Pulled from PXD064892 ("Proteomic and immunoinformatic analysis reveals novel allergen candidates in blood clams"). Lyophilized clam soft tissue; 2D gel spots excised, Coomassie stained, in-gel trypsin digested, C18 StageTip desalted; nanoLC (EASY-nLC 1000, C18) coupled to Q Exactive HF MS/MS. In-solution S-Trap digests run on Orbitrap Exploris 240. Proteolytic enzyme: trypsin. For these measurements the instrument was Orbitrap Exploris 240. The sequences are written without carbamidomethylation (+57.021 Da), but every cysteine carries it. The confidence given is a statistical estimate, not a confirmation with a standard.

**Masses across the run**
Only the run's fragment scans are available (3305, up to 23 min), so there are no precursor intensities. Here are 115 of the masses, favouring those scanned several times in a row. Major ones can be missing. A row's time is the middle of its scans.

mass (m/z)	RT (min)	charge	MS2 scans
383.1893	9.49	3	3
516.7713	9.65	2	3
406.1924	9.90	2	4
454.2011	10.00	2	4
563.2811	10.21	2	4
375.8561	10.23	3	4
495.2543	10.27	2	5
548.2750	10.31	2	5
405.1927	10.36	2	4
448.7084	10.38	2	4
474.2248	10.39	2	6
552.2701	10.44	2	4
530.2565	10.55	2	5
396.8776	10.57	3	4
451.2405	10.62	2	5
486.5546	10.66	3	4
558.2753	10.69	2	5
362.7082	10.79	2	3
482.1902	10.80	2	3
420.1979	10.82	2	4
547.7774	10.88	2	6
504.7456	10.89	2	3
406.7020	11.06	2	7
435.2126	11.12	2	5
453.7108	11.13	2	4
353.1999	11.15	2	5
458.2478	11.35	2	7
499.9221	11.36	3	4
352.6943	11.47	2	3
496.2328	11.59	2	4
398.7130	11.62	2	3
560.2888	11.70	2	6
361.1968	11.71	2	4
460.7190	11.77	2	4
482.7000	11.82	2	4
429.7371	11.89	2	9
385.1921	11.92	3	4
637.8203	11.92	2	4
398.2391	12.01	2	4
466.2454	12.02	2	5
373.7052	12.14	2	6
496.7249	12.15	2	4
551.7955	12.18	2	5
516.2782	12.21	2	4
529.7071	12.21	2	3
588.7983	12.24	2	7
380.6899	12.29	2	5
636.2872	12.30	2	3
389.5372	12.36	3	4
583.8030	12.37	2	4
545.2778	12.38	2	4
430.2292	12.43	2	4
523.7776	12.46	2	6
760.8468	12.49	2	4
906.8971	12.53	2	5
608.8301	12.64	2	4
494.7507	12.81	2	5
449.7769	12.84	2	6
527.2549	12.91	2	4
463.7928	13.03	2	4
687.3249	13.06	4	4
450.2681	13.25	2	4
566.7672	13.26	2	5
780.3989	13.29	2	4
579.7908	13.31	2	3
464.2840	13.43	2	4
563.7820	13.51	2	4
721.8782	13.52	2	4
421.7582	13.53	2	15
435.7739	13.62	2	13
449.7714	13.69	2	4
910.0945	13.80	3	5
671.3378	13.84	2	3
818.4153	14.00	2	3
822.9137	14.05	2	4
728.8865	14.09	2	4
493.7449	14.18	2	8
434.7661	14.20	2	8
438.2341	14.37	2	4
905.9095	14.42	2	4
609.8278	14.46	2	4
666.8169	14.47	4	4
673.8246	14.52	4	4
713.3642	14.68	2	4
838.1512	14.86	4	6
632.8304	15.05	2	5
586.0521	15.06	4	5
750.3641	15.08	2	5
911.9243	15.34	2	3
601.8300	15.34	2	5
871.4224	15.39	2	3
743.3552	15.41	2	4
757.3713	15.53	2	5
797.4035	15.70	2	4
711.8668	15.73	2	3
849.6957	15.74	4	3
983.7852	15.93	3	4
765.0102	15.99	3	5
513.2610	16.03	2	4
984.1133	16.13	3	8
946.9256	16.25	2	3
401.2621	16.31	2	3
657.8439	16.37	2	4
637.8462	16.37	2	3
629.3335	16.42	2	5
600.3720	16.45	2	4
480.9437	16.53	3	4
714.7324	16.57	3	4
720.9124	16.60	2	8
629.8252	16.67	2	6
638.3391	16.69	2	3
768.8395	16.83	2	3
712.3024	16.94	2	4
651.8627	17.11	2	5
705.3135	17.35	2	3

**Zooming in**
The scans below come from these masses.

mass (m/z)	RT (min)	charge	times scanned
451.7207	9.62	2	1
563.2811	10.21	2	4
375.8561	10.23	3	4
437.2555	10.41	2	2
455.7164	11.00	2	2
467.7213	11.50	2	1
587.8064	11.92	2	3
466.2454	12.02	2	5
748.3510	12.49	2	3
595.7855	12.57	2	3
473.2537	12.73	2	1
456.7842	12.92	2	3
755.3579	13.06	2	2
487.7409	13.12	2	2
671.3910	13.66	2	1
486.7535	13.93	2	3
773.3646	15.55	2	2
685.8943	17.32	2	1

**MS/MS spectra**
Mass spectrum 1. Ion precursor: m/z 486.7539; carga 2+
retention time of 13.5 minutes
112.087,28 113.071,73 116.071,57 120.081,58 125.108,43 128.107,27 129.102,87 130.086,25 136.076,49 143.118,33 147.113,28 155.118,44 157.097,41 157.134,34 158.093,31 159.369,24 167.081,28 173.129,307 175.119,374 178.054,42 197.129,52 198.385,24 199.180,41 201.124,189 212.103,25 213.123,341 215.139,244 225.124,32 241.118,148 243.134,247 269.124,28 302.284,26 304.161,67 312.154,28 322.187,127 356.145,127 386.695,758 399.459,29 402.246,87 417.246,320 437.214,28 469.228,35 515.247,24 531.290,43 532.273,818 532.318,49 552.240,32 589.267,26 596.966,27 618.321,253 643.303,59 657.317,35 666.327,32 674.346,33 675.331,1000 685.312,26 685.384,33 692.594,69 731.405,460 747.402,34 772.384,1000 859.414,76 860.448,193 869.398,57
What it could be:
#1 LSPE(me)DIER (probable)
Matched peaks:
* 112.087 = R-NH3 immonium
* 158.093 = y1-NH3
* 173.129 = a2
* 175.119 = y1
* 201.124 = b2
* 213.123 = int PE(me)-CO
* 215.139 = int IE-CO
* 225.124 = int IE-H2O
* 241.118 = int PE(me)
* 243.134 = int IE
* 304.161 = y2
* 356.145 = int PE(me)D
* 386.695 = y6^2
* 417.246 = y3
* 469.228 = int PE(me)DI
* 515.247 = y4-NH3
* 532.273 = y4
* 657.317 = y5-H2O
* 675.331 = y5
* 772.384 = y6
* 859.414 = y7

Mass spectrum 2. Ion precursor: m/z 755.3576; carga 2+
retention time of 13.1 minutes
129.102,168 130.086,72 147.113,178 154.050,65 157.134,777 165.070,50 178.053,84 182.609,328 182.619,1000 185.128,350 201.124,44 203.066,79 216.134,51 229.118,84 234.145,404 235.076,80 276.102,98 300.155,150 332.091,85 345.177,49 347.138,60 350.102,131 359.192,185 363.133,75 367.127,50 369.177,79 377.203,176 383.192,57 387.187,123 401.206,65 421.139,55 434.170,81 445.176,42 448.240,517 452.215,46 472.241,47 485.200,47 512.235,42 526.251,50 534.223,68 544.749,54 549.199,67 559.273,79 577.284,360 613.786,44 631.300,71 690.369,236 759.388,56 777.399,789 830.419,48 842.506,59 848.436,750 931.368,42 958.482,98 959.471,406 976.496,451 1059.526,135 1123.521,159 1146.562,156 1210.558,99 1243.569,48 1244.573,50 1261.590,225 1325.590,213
What it could be: no confident match

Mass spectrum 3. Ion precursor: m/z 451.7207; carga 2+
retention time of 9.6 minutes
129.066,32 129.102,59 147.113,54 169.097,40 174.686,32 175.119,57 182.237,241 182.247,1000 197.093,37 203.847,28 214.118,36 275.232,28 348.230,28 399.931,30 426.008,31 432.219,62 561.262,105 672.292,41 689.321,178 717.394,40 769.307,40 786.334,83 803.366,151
What it could be:
#1 VNQENE(me)R (probable)
Matched peaks:
* 175.119 = y1
* 197.093 = b2-NH3
* 214.118 = b2
* 432.219 = y3
* 561.262 = y4
* 672.292 = y5-NH3
* 689.321 = y5
* 786.334 = y6-NH3
* 803.366 = y6

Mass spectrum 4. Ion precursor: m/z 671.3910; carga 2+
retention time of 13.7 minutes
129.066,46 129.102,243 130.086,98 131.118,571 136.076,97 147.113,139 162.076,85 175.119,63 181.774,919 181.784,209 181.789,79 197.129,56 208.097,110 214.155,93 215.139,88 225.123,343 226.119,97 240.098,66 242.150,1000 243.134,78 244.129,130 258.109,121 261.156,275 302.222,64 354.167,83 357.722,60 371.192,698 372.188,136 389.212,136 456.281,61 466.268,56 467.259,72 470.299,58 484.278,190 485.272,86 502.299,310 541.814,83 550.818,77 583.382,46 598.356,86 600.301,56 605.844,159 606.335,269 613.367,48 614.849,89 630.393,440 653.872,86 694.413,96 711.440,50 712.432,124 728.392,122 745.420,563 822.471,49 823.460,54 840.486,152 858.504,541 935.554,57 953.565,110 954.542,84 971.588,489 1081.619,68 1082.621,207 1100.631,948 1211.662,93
What it could be: unassigned

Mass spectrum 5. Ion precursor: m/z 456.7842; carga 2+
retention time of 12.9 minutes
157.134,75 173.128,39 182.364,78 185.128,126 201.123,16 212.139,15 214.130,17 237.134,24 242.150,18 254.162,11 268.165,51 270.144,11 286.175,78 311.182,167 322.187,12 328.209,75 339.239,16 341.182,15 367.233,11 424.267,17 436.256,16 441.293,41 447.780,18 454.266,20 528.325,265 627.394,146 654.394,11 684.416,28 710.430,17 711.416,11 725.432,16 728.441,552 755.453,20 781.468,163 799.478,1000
What it could be:
#1 LATRLPNK (uncertain)
#2 LAKPE(me)RGK (outside chance)
The fragments do not clearly separate these candidates.
Matched peaks for the leading candidate:
* 157.134 = a2
* 185.128 = b2
* 268.165 = b3-H2O
* 286.175 = b3
* 341.182 = y3-NH3
* 424.267 = b4-H2O
* 447.780 = prec-H2O^2
* 454.266 = y4-NH3
* 627.394 = y5
* 710.430 = y6-H2O
* 711.416 = y6-NH3
* 728.441 = y6
* 781.468 = y7-H2O
* 799.478 = y7

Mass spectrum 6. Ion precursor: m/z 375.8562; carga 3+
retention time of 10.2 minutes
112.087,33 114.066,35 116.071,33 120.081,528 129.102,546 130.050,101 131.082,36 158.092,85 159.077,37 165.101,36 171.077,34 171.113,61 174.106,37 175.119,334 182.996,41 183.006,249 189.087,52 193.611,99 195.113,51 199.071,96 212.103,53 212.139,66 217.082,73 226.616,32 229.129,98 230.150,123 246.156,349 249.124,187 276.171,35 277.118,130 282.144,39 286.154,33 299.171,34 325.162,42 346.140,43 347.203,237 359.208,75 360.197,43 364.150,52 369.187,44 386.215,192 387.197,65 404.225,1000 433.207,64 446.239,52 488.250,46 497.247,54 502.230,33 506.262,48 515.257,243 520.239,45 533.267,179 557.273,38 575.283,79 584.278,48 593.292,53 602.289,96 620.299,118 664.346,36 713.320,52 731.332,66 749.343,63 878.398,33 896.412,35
What it could be:
#1 SK(me)FESEGTAR (probable)
Matched peaks:
* 112.087 = R-NH3 immonium
* 120.081 = F immonium
* 131.082 = int GT-CO
* 158.092 = y1-NH3
* 159.077 = int GT
* 165.101 = y3-H2O^2
* 174.106 = y3^2
* 175.119 = y1
* 189.087 = int ES-CO
* 193.611 = y4-H2O^2
* 199.071 = int ES-H2O
* 212.139 = b2-H2O
* 217.082 = int ES
* 229.129 = y2-NH3
* 230.150 = b2
* 246.156 = y2
* 249.124 = int FE-CO
* 277.118 = int FE
* 346.140 = int FES-H2O
* 347.203 = y3
* 359.208 = b3-H2O
* 364.150 = int FES
* 386.215 = y4-H2O
* 387.197 = y4-NH3
* 404.225 = y4
* 488.250 = b4-H2O
* 506.262 = b4
* 515.257 = y5-H2O
* 533.267 = y5
* 575.283 = b5-H2O
* 593.292 = b5
* 602.289 = y6-H2O
* 620.299 = y6
* 731.332 = y7-H2O
* 749.343 = y7
* 878.398 = y8-H2O
* 896.412 = y8

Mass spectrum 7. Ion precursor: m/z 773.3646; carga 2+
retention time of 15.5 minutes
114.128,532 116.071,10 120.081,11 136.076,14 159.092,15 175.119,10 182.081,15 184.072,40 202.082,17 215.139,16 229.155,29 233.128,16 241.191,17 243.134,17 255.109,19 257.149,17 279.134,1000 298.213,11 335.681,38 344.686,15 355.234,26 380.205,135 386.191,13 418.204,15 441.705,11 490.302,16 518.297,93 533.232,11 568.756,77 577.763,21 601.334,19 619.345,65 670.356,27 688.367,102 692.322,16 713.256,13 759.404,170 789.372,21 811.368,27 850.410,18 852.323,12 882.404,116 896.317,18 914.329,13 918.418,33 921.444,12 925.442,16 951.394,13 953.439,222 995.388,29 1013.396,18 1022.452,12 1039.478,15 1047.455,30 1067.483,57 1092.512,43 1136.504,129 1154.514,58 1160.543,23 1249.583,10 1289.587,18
What it could be:
#1 IE(me)ELEEELENER (outside chance)
Matched peaks:
* 175.119 = y1
* 229.155 = a2
* 257.149 = b2
* 386.191 = b3
* 418.204 = y3
* 789.372 = y6
* 918.418 = y7
* 1047.455 = y8
* 1160.543 = y9
* 1289.587 = y10

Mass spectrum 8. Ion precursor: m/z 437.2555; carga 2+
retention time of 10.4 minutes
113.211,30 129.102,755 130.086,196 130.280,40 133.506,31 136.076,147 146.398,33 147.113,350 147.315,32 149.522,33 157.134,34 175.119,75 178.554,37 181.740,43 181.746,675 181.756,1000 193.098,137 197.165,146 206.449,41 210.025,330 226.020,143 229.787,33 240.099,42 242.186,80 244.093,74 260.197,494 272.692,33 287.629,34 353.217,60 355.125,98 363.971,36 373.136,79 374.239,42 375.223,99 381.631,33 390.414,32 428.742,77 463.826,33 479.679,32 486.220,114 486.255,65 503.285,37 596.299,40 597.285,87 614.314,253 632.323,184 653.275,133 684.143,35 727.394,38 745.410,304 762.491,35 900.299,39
What it could be:
#1 KLEQDLK (probable)
Matched peaks:
* 129.102 = y1-H2O
* 130.086 = y1-NH3
* 147.113 = y1
* 242.186 = b2
* 260.197 = y2
* 353.217 = b3-H2O
* 355.125 = int EQD-H2O
* 373.136 = int EQD
* 375.223 = y3
* 428.742 = prec-NH3^2
* 486.220 = int LEQD
* 486.255 = y4-NH3
* 503.285 = y4
* 596.299 = b5-H2O
* 597.285 = b5-NH3
* 614.314 = b5
* 632.323 = y5
* 727.394 = b6
* 745.410 = y6

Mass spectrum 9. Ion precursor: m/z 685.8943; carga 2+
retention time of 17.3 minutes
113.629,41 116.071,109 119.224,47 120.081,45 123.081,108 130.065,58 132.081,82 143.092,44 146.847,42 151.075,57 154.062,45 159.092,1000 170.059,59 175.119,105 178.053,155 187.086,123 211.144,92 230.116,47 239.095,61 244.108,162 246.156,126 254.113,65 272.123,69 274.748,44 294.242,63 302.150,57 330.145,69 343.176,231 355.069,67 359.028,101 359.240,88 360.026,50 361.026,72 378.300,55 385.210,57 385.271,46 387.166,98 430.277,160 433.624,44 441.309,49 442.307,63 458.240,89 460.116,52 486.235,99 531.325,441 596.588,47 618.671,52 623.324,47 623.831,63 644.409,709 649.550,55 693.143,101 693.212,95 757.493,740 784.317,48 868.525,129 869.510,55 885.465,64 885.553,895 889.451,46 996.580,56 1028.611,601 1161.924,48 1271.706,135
What it could be:
#1 VGWE(me)QLLTAIAR (probable)
Matched peaks:
* 159.092 = W immonium
* 175.119 = y1
* 244.108 = int GW
* 246.156 = y2
* 254.113 = int E(me)Q-H2O
* 272.123 = int E(me)Q
* 302.150 = int WE(me)-CO
* 330.145 = int WE(me)
* 343.176 = b3
* 359.240 = y3
* 385.210 = int E(me)QL
* 387.166 = int GWE(me)
* 430.277 = y4
* 458.240 = a4
* 486.235 = b4
* 531.325 = y5
* 644.409 = y6
* 757.493 = y7
* 868.525 = y8-NH3
* 885.553 = y8
* 1028.611 = y9
* 1271.706 = y11

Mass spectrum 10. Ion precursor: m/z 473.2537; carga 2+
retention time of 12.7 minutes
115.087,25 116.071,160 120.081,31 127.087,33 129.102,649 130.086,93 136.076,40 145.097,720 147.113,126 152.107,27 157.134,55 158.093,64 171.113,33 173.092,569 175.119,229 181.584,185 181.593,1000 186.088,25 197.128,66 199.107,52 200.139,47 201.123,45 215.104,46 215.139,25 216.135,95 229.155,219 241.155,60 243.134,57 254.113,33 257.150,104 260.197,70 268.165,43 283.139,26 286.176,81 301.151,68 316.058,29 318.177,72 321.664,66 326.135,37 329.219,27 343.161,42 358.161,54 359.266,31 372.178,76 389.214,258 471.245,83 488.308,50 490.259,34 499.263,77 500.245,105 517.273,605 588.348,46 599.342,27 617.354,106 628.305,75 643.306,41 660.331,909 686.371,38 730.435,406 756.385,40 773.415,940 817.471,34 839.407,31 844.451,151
What it could be:
#1 TALE(me)QAE(me)R (probable)
Matched peaks:
* 145.097 = a2
* 158.093 = y1-NH3
* 173.092 = b2
* 175.119 = y1
* 215.104 = int AE(me)
* 229.155 = int LE(me)-CO
* 257.150 = int LE(me)
* 268.165 = b3-H2O
* 286.176 = b3
* 301.151 = y2-NH3
* 318.177 = y2
* 321.664 = y5-H2O^2
* 343.161 = int E(me)QA
* 389.214 = y3
* 499.263 = y4-H2O
* 500.245 = y4-NH3
* 517.273 = y4
* 643.306 = y5-NH3
* 660.331 = y5
* 756.385 = y6-NH3
* 773.415 = y6
* 844.451 = y7

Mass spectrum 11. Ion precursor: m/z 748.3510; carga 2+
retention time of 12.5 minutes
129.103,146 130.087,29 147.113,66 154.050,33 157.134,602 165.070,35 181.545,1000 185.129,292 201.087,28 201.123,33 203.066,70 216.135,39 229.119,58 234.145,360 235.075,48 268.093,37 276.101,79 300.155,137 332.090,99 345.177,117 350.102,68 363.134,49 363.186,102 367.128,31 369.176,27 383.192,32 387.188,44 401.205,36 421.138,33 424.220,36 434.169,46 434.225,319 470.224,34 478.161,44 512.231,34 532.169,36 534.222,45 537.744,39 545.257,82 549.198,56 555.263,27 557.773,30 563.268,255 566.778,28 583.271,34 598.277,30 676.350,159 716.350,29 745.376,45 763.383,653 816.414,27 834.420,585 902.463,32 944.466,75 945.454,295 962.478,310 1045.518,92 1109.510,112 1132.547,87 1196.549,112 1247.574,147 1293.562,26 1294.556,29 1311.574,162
What it could be: unknown

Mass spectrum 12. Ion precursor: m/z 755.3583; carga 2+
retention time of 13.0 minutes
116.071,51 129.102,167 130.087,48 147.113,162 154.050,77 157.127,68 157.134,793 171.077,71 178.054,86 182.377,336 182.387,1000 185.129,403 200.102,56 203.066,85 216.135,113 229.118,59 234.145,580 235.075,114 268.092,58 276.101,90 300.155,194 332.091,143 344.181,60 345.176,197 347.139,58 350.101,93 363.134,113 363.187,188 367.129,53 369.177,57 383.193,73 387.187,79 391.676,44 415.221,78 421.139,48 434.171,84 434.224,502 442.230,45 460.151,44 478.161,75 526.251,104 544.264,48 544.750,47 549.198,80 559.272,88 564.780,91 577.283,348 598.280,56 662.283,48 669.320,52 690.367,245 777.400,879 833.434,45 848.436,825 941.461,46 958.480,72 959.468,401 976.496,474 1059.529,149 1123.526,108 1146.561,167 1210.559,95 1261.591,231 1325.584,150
What it could be: no confident match

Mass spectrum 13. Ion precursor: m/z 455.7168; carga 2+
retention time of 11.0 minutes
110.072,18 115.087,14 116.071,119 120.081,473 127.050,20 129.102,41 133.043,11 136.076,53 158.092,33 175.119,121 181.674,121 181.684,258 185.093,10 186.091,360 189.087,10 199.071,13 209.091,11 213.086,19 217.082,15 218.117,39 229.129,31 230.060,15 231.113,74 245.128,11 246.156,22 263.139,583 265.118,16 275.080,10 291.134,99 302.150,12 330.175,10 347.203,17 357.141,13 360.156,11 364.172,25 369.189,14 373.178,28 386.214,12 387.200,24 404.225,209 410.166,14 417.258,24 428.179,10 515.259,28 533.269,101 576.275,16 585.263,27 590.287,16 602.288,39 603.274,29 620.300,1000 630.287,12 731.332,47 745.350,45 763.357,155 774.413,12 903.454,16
Against scan 6, this peptide measures about 215.13 Da lighter. The peaks in common include scan 6's y1, y2, y3, y4, y5 and y6. Shifted by that mass: that scan's b4 to 291.134 (b2 here).
What it could be:
#1 FE(me)SEGTAR (probable)
Matched peaks:
* 120.081 = F immonium
* 158.092 = y1-NH3
* 175.119 = y1
* 189.087 = int SE-CO
* 199.071 = int SE-H2O
* 217.082 = int SE
* 229.129 = y2-NH3
* 246.156 = y2
* 263.139 = a2
* 291.134 = b2
* 330.175 = y3-NH3
* 347.203 = y3
* 360.156 = b3-H2O
* 373.178 = y7-H2O^2
* 386.214 = y4-H2O
* 387.200 = y4-NH3
* 404.225 = y4
* 515.259 = y5-H2O
* 533.269 = y5
* 602.288 = y6-H2O
* 603.274 = y6-NH3
* 620.300 = y6
* 745.350 = y7-H2O
* 763.357 = y7

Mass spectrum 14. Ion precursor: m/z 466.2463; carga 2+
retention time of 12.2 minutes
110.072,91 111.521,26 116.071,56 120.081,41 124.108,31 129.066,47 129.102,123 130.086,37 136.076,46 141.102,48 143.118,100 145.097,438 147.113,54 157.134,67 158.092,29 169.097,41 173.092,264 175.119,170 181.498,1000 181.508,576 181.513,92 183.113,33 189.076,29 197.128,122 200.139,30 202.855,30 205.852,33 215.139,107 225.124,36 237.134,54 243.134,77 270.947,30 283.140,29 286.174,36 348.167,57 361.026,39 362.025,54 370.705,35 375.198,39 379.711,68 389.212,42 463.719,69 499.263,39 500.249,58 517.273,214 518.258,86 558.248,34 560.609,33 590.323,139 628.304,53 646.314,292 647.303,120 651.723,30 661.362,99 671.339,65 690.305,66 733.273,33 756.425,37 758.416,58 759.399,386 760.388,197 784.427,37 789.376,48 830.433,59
Relative to scan 10, this peptide measures about 14.01 Da lighter. The peaks in common include scan 10's b2, b3, y1, y3 and y4. Moved by the same mass: scan 10's y5 to 646.314, y6 to 759.399, y7 to 830.433.
What it could be:
#1 TALEQAE(me)R (probable)
Matched peaks:
* 145.097 = a2
* 158.092 = y1-NH3
* 173.092 = b2
* 175.119 = y1
* 286.174 = b3
* 389.212 = y3
* 499.263 = y4-H2O
* 500.249 = y4-NH3
* 517.273 = y4
* 628.304 = y5-H2O
* 646.314 = y5
* 759.399 = y6
* 830.433 = y7

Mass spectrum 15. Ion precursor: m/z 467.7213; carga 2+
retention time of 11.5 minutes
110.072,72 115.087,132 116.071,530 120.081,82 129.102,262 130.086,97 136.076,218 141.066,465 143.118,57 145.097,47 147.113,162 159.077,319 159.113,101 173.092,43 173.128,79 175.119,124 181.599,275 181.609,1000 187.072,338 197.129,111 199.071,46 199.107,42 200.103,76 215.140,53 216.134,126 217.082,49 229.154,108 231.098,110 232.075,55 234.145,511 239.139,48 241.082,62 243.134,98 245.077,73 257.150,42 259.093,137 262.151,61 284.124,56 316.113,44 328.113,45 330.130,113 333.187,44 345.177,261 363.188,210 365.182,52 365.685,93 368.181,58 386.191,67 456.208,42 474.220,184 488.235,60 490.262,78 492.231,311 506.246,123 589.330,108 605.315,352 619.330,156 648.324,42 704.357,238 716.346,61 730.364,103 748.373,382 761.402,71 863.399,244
What it could be:
#1 ADELE(me)ESK (uncertain)
#2 ADE(me)LEESK (outside chance)
The peaks do not settle the modification site.
Matched peaks for the leading candidate:
* 129.102 = y1-H2O
* 130.086 = y1-NH3
* 147.113 = y1
* 159.077 = a2
* 187.072 = b2
* 216.134 = y2-H2O
* 234.145 = y2
* 316.113 = b3
* 345.177 = y3-H2O
* 363.188 = y3
* 365.685 = y6-H2O^2
* 368.181 = int ELE(me)-H2O
* 386.191 = int ELE(me)
* 488.235 = y4-H2O
* 506.246 = y4
* 619.330 = y5
* 730.364 = y6-H2O
* 748.373 = y6
* 863.399 = y7

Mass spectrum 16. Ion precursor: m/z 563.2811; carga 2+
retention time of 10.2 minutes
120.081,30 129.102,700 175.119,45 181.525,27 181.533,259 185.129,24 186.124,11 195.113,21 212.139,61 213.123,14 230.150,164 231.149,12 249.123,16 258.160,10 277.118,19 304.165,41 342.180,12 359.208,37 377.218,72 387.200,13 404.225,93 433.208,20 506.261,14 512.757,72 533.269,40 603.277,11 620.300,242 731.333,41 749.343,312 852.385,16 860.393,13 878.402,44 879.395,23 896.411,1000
The same neutral mass as scan 6, at another charge and at about the same time. Recurring here: scan 6's b2, b4, y1, y4, y5, y6, y7 and y8.
What it could be:
#1 SK(me)FESEGTAR (favoured)
Matched peaks:
* 120.081 = F immonium
* 175.119 = y1
* 212.139 = b2-H2O
* 213.123 = b2-NH3
* 230.150 = b2
* 249.123 = int FE-CO
* 277.118 = int FE
* 359.208 = b3-H2O
* 377.218 = b3
* 387.200 = y4-NH3
* 404.225 = y4
* 506.261 = b4
* 533.269 = y5
* 603.277 = y6-NH3
* 620.300 = y6
* 731.333 = y7-H2O
* 749.343 = y7
* 878.402 = y8-H2O
* 896.411 = y8

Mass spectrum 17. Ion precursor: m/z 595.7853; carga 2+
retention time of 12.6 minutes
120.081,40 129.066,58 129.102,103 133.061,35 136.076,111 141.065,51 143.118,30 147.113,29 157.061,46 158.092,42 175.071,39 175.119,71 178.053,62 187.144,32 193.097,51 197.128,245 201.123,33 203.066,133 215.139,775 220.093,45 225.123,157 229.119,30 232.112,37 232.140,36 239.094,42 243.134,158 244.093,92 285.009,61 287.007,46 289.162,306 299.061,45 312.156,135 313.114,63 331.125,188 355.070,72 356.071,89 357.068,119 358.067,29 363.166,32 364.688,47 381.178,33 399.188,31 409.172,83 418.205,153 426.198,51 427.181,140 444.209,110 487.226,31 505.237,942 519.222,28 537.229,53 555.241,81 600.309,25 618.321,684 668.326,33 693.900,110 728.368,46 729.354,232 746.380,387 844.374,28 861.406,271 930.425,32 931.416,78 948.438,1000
What it could be: no reliable match

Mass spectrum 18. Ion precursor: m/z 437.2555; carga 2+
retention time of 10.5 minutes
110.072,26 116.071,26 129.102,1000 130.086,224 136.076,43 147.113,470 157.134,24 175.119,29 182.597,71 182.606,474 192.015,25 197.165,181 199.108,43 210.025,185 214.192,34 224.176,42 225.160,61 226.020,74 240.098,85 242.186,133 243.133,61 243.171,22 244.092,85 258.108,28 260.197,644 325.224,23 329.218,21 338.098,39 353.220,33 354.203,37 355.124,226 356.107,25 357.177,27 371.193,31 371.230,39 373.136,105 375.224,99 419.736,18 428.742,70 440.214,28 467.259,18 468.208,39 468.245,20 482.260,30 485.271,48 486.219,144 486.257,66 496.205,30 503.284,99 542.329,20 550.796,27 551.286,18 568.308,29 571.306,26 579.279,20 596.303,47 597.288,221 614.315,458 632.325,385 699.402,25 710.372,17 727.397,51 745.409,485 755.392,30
What it could be: no peptide assigned

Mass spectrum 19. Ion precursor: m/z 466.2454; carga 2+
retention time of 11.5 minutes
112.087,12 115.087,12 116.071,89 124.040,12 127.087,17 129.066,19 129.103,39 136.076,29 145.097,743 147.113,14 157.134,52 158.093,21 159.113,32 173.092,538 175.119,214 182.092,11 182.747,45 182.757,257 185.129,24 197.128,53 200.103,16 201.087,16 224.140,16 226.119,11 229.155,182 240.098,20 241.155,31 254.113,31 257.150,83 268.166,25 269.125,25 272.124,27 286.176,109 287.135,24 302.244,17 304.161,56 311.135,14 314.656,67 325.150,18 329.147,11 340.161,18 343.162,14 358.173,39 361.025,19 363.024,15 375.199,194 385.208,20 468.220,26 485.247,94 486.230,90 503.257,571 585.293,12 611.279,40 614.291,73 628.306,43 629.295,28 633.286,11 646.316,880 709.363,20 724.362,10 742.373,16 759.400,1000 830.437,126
The same precursor as scan 14. A modification may sit on another residue here, which would move the fragments between the two sites. The peaks in common include that scan's b2, b3, y1, y5, y6 and y7.
What it could be:
#1 TALE(me)QAER (probable)
Matched peaks:
* 112.087 = R-NH3 immonium
* 145.097 = a2
* 157.134 = int AL-CO
* 158.093 = y1-NH3
* 173.092 = b2
* 175.119 = y1
* 185.129 = int AL
* 200.103 = int QA
* 201.087 = int AE
* 229.155 = int LE(me)-CO
* 254.113 = int E(me)Q-H2O
* 257.150 = int LE(me)
* 268.166 = b3-H2O
* 272.124 = int E(me)Q
* 286.176 = b3
* 287.135 = y2-NH3
* 304.161 = y2
* 311.135 = int QAE-H2O
* 314.656 = y5-H2O^2
* 325.150 = int E(me)QA-H2O
* 329.147 = int QAE
* 343.162 = int E(me)QA
* 358.173 = y3-NH3
* 375.199 = y3
* 385.208 = int LE(me)Q
* 485.247 = y4-H2O
* 486.230 = y4-NH3
* 503.257 = y4
* 628.306 = y5-H2O
* 629.295 = y5-NH3
* 646.316 = y5
* 742.373 = y6-NH3
* 759.400 = y6
* 830.437 = y7

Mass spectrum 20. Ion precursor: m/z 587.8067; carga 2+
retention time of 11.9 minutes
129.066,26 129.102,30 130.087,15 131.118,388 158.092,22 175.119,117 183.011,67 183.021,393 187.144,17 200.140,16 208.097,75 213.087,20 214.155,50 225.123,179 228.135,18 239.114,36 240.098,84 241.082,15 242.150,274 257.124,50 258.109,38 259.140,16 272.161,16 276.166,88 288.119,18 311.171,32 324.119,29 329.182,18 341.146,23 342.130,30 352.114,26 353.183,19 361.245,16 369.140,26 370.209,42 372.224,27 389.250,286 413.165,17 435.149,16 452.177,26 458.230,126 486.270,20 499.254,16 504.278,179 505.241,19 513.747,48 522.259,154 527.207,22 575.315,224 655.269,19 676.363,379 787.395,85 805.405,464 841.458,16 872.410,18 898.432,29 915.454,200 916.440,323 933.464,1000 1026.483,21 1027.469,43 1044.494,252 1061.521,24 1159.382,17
What it could be:
#1 LQSEVSE(me)VNR (uncertain)
#2 LQSE(me)VSEVNR (outside chance)
The peaks do not settle the modification site.
Matched peaks for the leading candidate:
* 158.092 = y1-NH3
* 175.119 = y1
* 214.155 = a2
* 225.123 = b2-NH3
* 242.150 = b2
* 311.171 = b3-H2O
* 329.182 = b3
* 522.259 = y9-H2O^2
* 915.454 = y8-H2O
* 916.440 = y8-NH3
* 933.464 = y8
* 1044.494 = y9-NH3
* 1061.521 = y9

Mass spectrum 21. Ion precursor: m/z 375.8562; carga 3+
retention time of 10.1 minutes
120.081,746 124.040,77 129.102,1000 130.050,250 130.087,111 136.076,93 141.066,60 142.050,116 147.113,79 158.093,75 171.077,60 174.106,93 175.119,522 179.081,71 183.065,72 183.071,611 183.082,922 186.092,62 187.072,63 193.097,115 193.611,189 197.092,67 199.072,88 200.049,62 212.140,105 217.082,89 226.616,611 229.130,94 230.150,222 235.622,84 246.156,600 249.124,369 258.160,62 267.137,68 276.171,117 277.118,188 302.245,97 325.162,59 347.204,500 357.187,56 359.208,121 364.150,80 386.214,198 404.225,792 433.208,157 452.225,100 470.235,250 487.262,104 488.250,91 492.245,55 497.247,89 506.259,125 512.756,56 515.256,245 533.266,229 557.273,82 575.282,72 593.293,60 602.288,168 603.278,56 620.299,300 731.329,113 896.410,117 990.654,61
The same precursor as scan 6 and at about the same time. The peaks in common include scan 6's y1, y2, y3, y3^2, y4, y5, y6 and y8.
What it could be:
#1 SK(me)FESEGTAR (favoured)
Matched peaks:
* 120.081 = F immonium
* 158.093 = y1-NH3
* 174.106 = y3^2
* 175.119 = y1
* 187.072 = int EG
* 193.611 = y4-H2O^2
* 199.072 = int ES-H2O
* 212.140 = b2-H2O
* 217.082 = int ES
* 229.130 = y2-NH3
* 230.150 = b2
* 246.156 = y2
* 249.124 = int FE-CO
* 267.137 = y5^2
* 277.118 = int FE
* 347.204 = y3
* 359.208 = b3-H2O
* 364.150 = int FES
* 386.214 = y4-H2O
* 404.225 = y4
* 488.250 = b4-H2O
* 506.259 = b4
* 515.256 = y5-H2O
* 533.266 = y5
* 575.282 = b5-H2O
* 593.293 = b5
* 602.288 = y6-H2O
* 603.278 = y6-NH3
* 620.299 = y6
* 731.329 = y7-H2O
* 896.410 = y8

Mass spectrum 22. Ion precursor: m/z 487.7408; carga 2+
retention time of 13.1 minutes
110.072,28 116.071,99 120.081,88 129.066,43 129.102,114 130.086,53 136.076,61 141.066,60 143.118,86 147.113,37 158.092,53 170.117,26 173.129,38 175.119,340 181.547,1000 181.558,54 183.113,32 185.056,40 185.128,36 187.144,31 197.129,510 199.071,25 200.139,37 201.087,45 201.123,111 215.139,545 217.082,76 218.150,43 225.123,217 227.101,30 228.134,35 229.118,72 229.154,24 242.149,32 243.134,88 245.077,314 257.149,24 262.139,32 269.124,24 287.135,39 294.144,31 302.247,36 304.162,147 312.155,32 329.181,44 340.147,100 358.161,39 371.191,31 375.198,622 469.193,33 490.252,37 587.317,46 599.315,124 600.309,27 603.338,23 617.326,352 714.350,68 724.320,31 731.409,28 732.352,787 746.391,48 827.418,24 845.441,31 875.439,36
What it could be: none found

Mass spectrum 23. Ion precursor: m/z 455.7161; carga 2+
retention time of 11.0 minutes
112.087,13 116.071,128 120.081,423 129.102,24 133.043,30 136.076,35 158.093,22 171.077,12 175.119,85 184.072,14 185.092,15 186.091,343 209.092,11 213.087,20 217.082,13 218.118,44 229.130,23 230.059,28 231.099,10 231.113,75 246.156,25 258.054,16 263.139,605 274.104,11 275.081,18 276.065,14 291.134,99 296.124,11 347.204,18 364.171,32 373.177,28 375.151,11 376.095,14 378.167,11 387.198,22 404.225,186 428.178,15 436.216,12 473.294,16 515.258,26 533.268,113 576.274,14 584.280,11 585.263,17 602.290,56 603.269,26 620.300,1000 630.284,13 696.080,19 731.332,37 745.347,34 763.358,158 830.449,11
The same precursor as scan 13 and at about the same time. The peaks in common include that scan's b2, y1, y2, y3, y4, y5, y6 and y7.
What it could be:
#1 FE(me)SEGTAR (probable)
Matched peaks:
* 112.087 = R-NH3 immonium
* 120.081 = F immonium
* 158.093 = y1-NH3
* 175.119 = y1
* 213.087 = int E(me)S-H2O
* 217.082 = int SE
* 229.130 = y2-NH3
* 231.099 = int E(me)S
* 246.156 = y2
* 263.139 = a2
* 274.104 = int SEG
* 291.134 = b2
* 347.204 = y3
* 373.177 = y7-H2O^2
* 375.151 = int SEGT
* 378.167 = b3
* 387.198 = y4-NH3
* 404.225 = y4
* 515.258 = y5-H2O
* 533.268 = y5
* 602.290 = y6-H2O
* 603.269 = y6-NH3
* 620.300 = y6
* 745.347 = y7-H2O
* 763.358 = y7

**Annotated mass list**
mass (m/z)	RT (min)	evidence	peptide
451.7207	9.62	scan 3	VNQENE(me)R
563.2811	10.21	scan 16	SK(me)FESEGTAR (uncertain)
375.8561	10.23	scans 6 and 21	SK(me)FESEGTAR
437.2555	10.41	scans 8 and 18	KLEQDLK
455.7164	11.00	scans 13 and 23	FE(me)SEGTAR
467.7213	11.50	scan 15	ADELE(me)ESK (site uncertain)
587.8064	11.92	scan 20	LQSEVSE(me)VNR (site uncertain)
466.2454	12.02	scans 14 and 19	TALE(me)QAER
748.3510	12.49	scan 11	unlabelled
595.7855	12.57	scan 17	unlabelled
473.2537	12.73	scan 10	TALE(me)QAE(me)R
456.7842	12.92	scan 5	LATRLPNK (only a guess)
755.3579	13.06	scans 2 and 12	unlabelled
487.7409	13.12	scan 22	unlabelled
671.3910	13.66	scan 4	unlabelled
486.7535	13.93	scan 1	LSPE(me)DIER
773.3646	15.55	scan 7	IE(me)ELEEELENER (only a guess)
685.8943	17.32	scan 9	VGWE(me)QLLTAIAR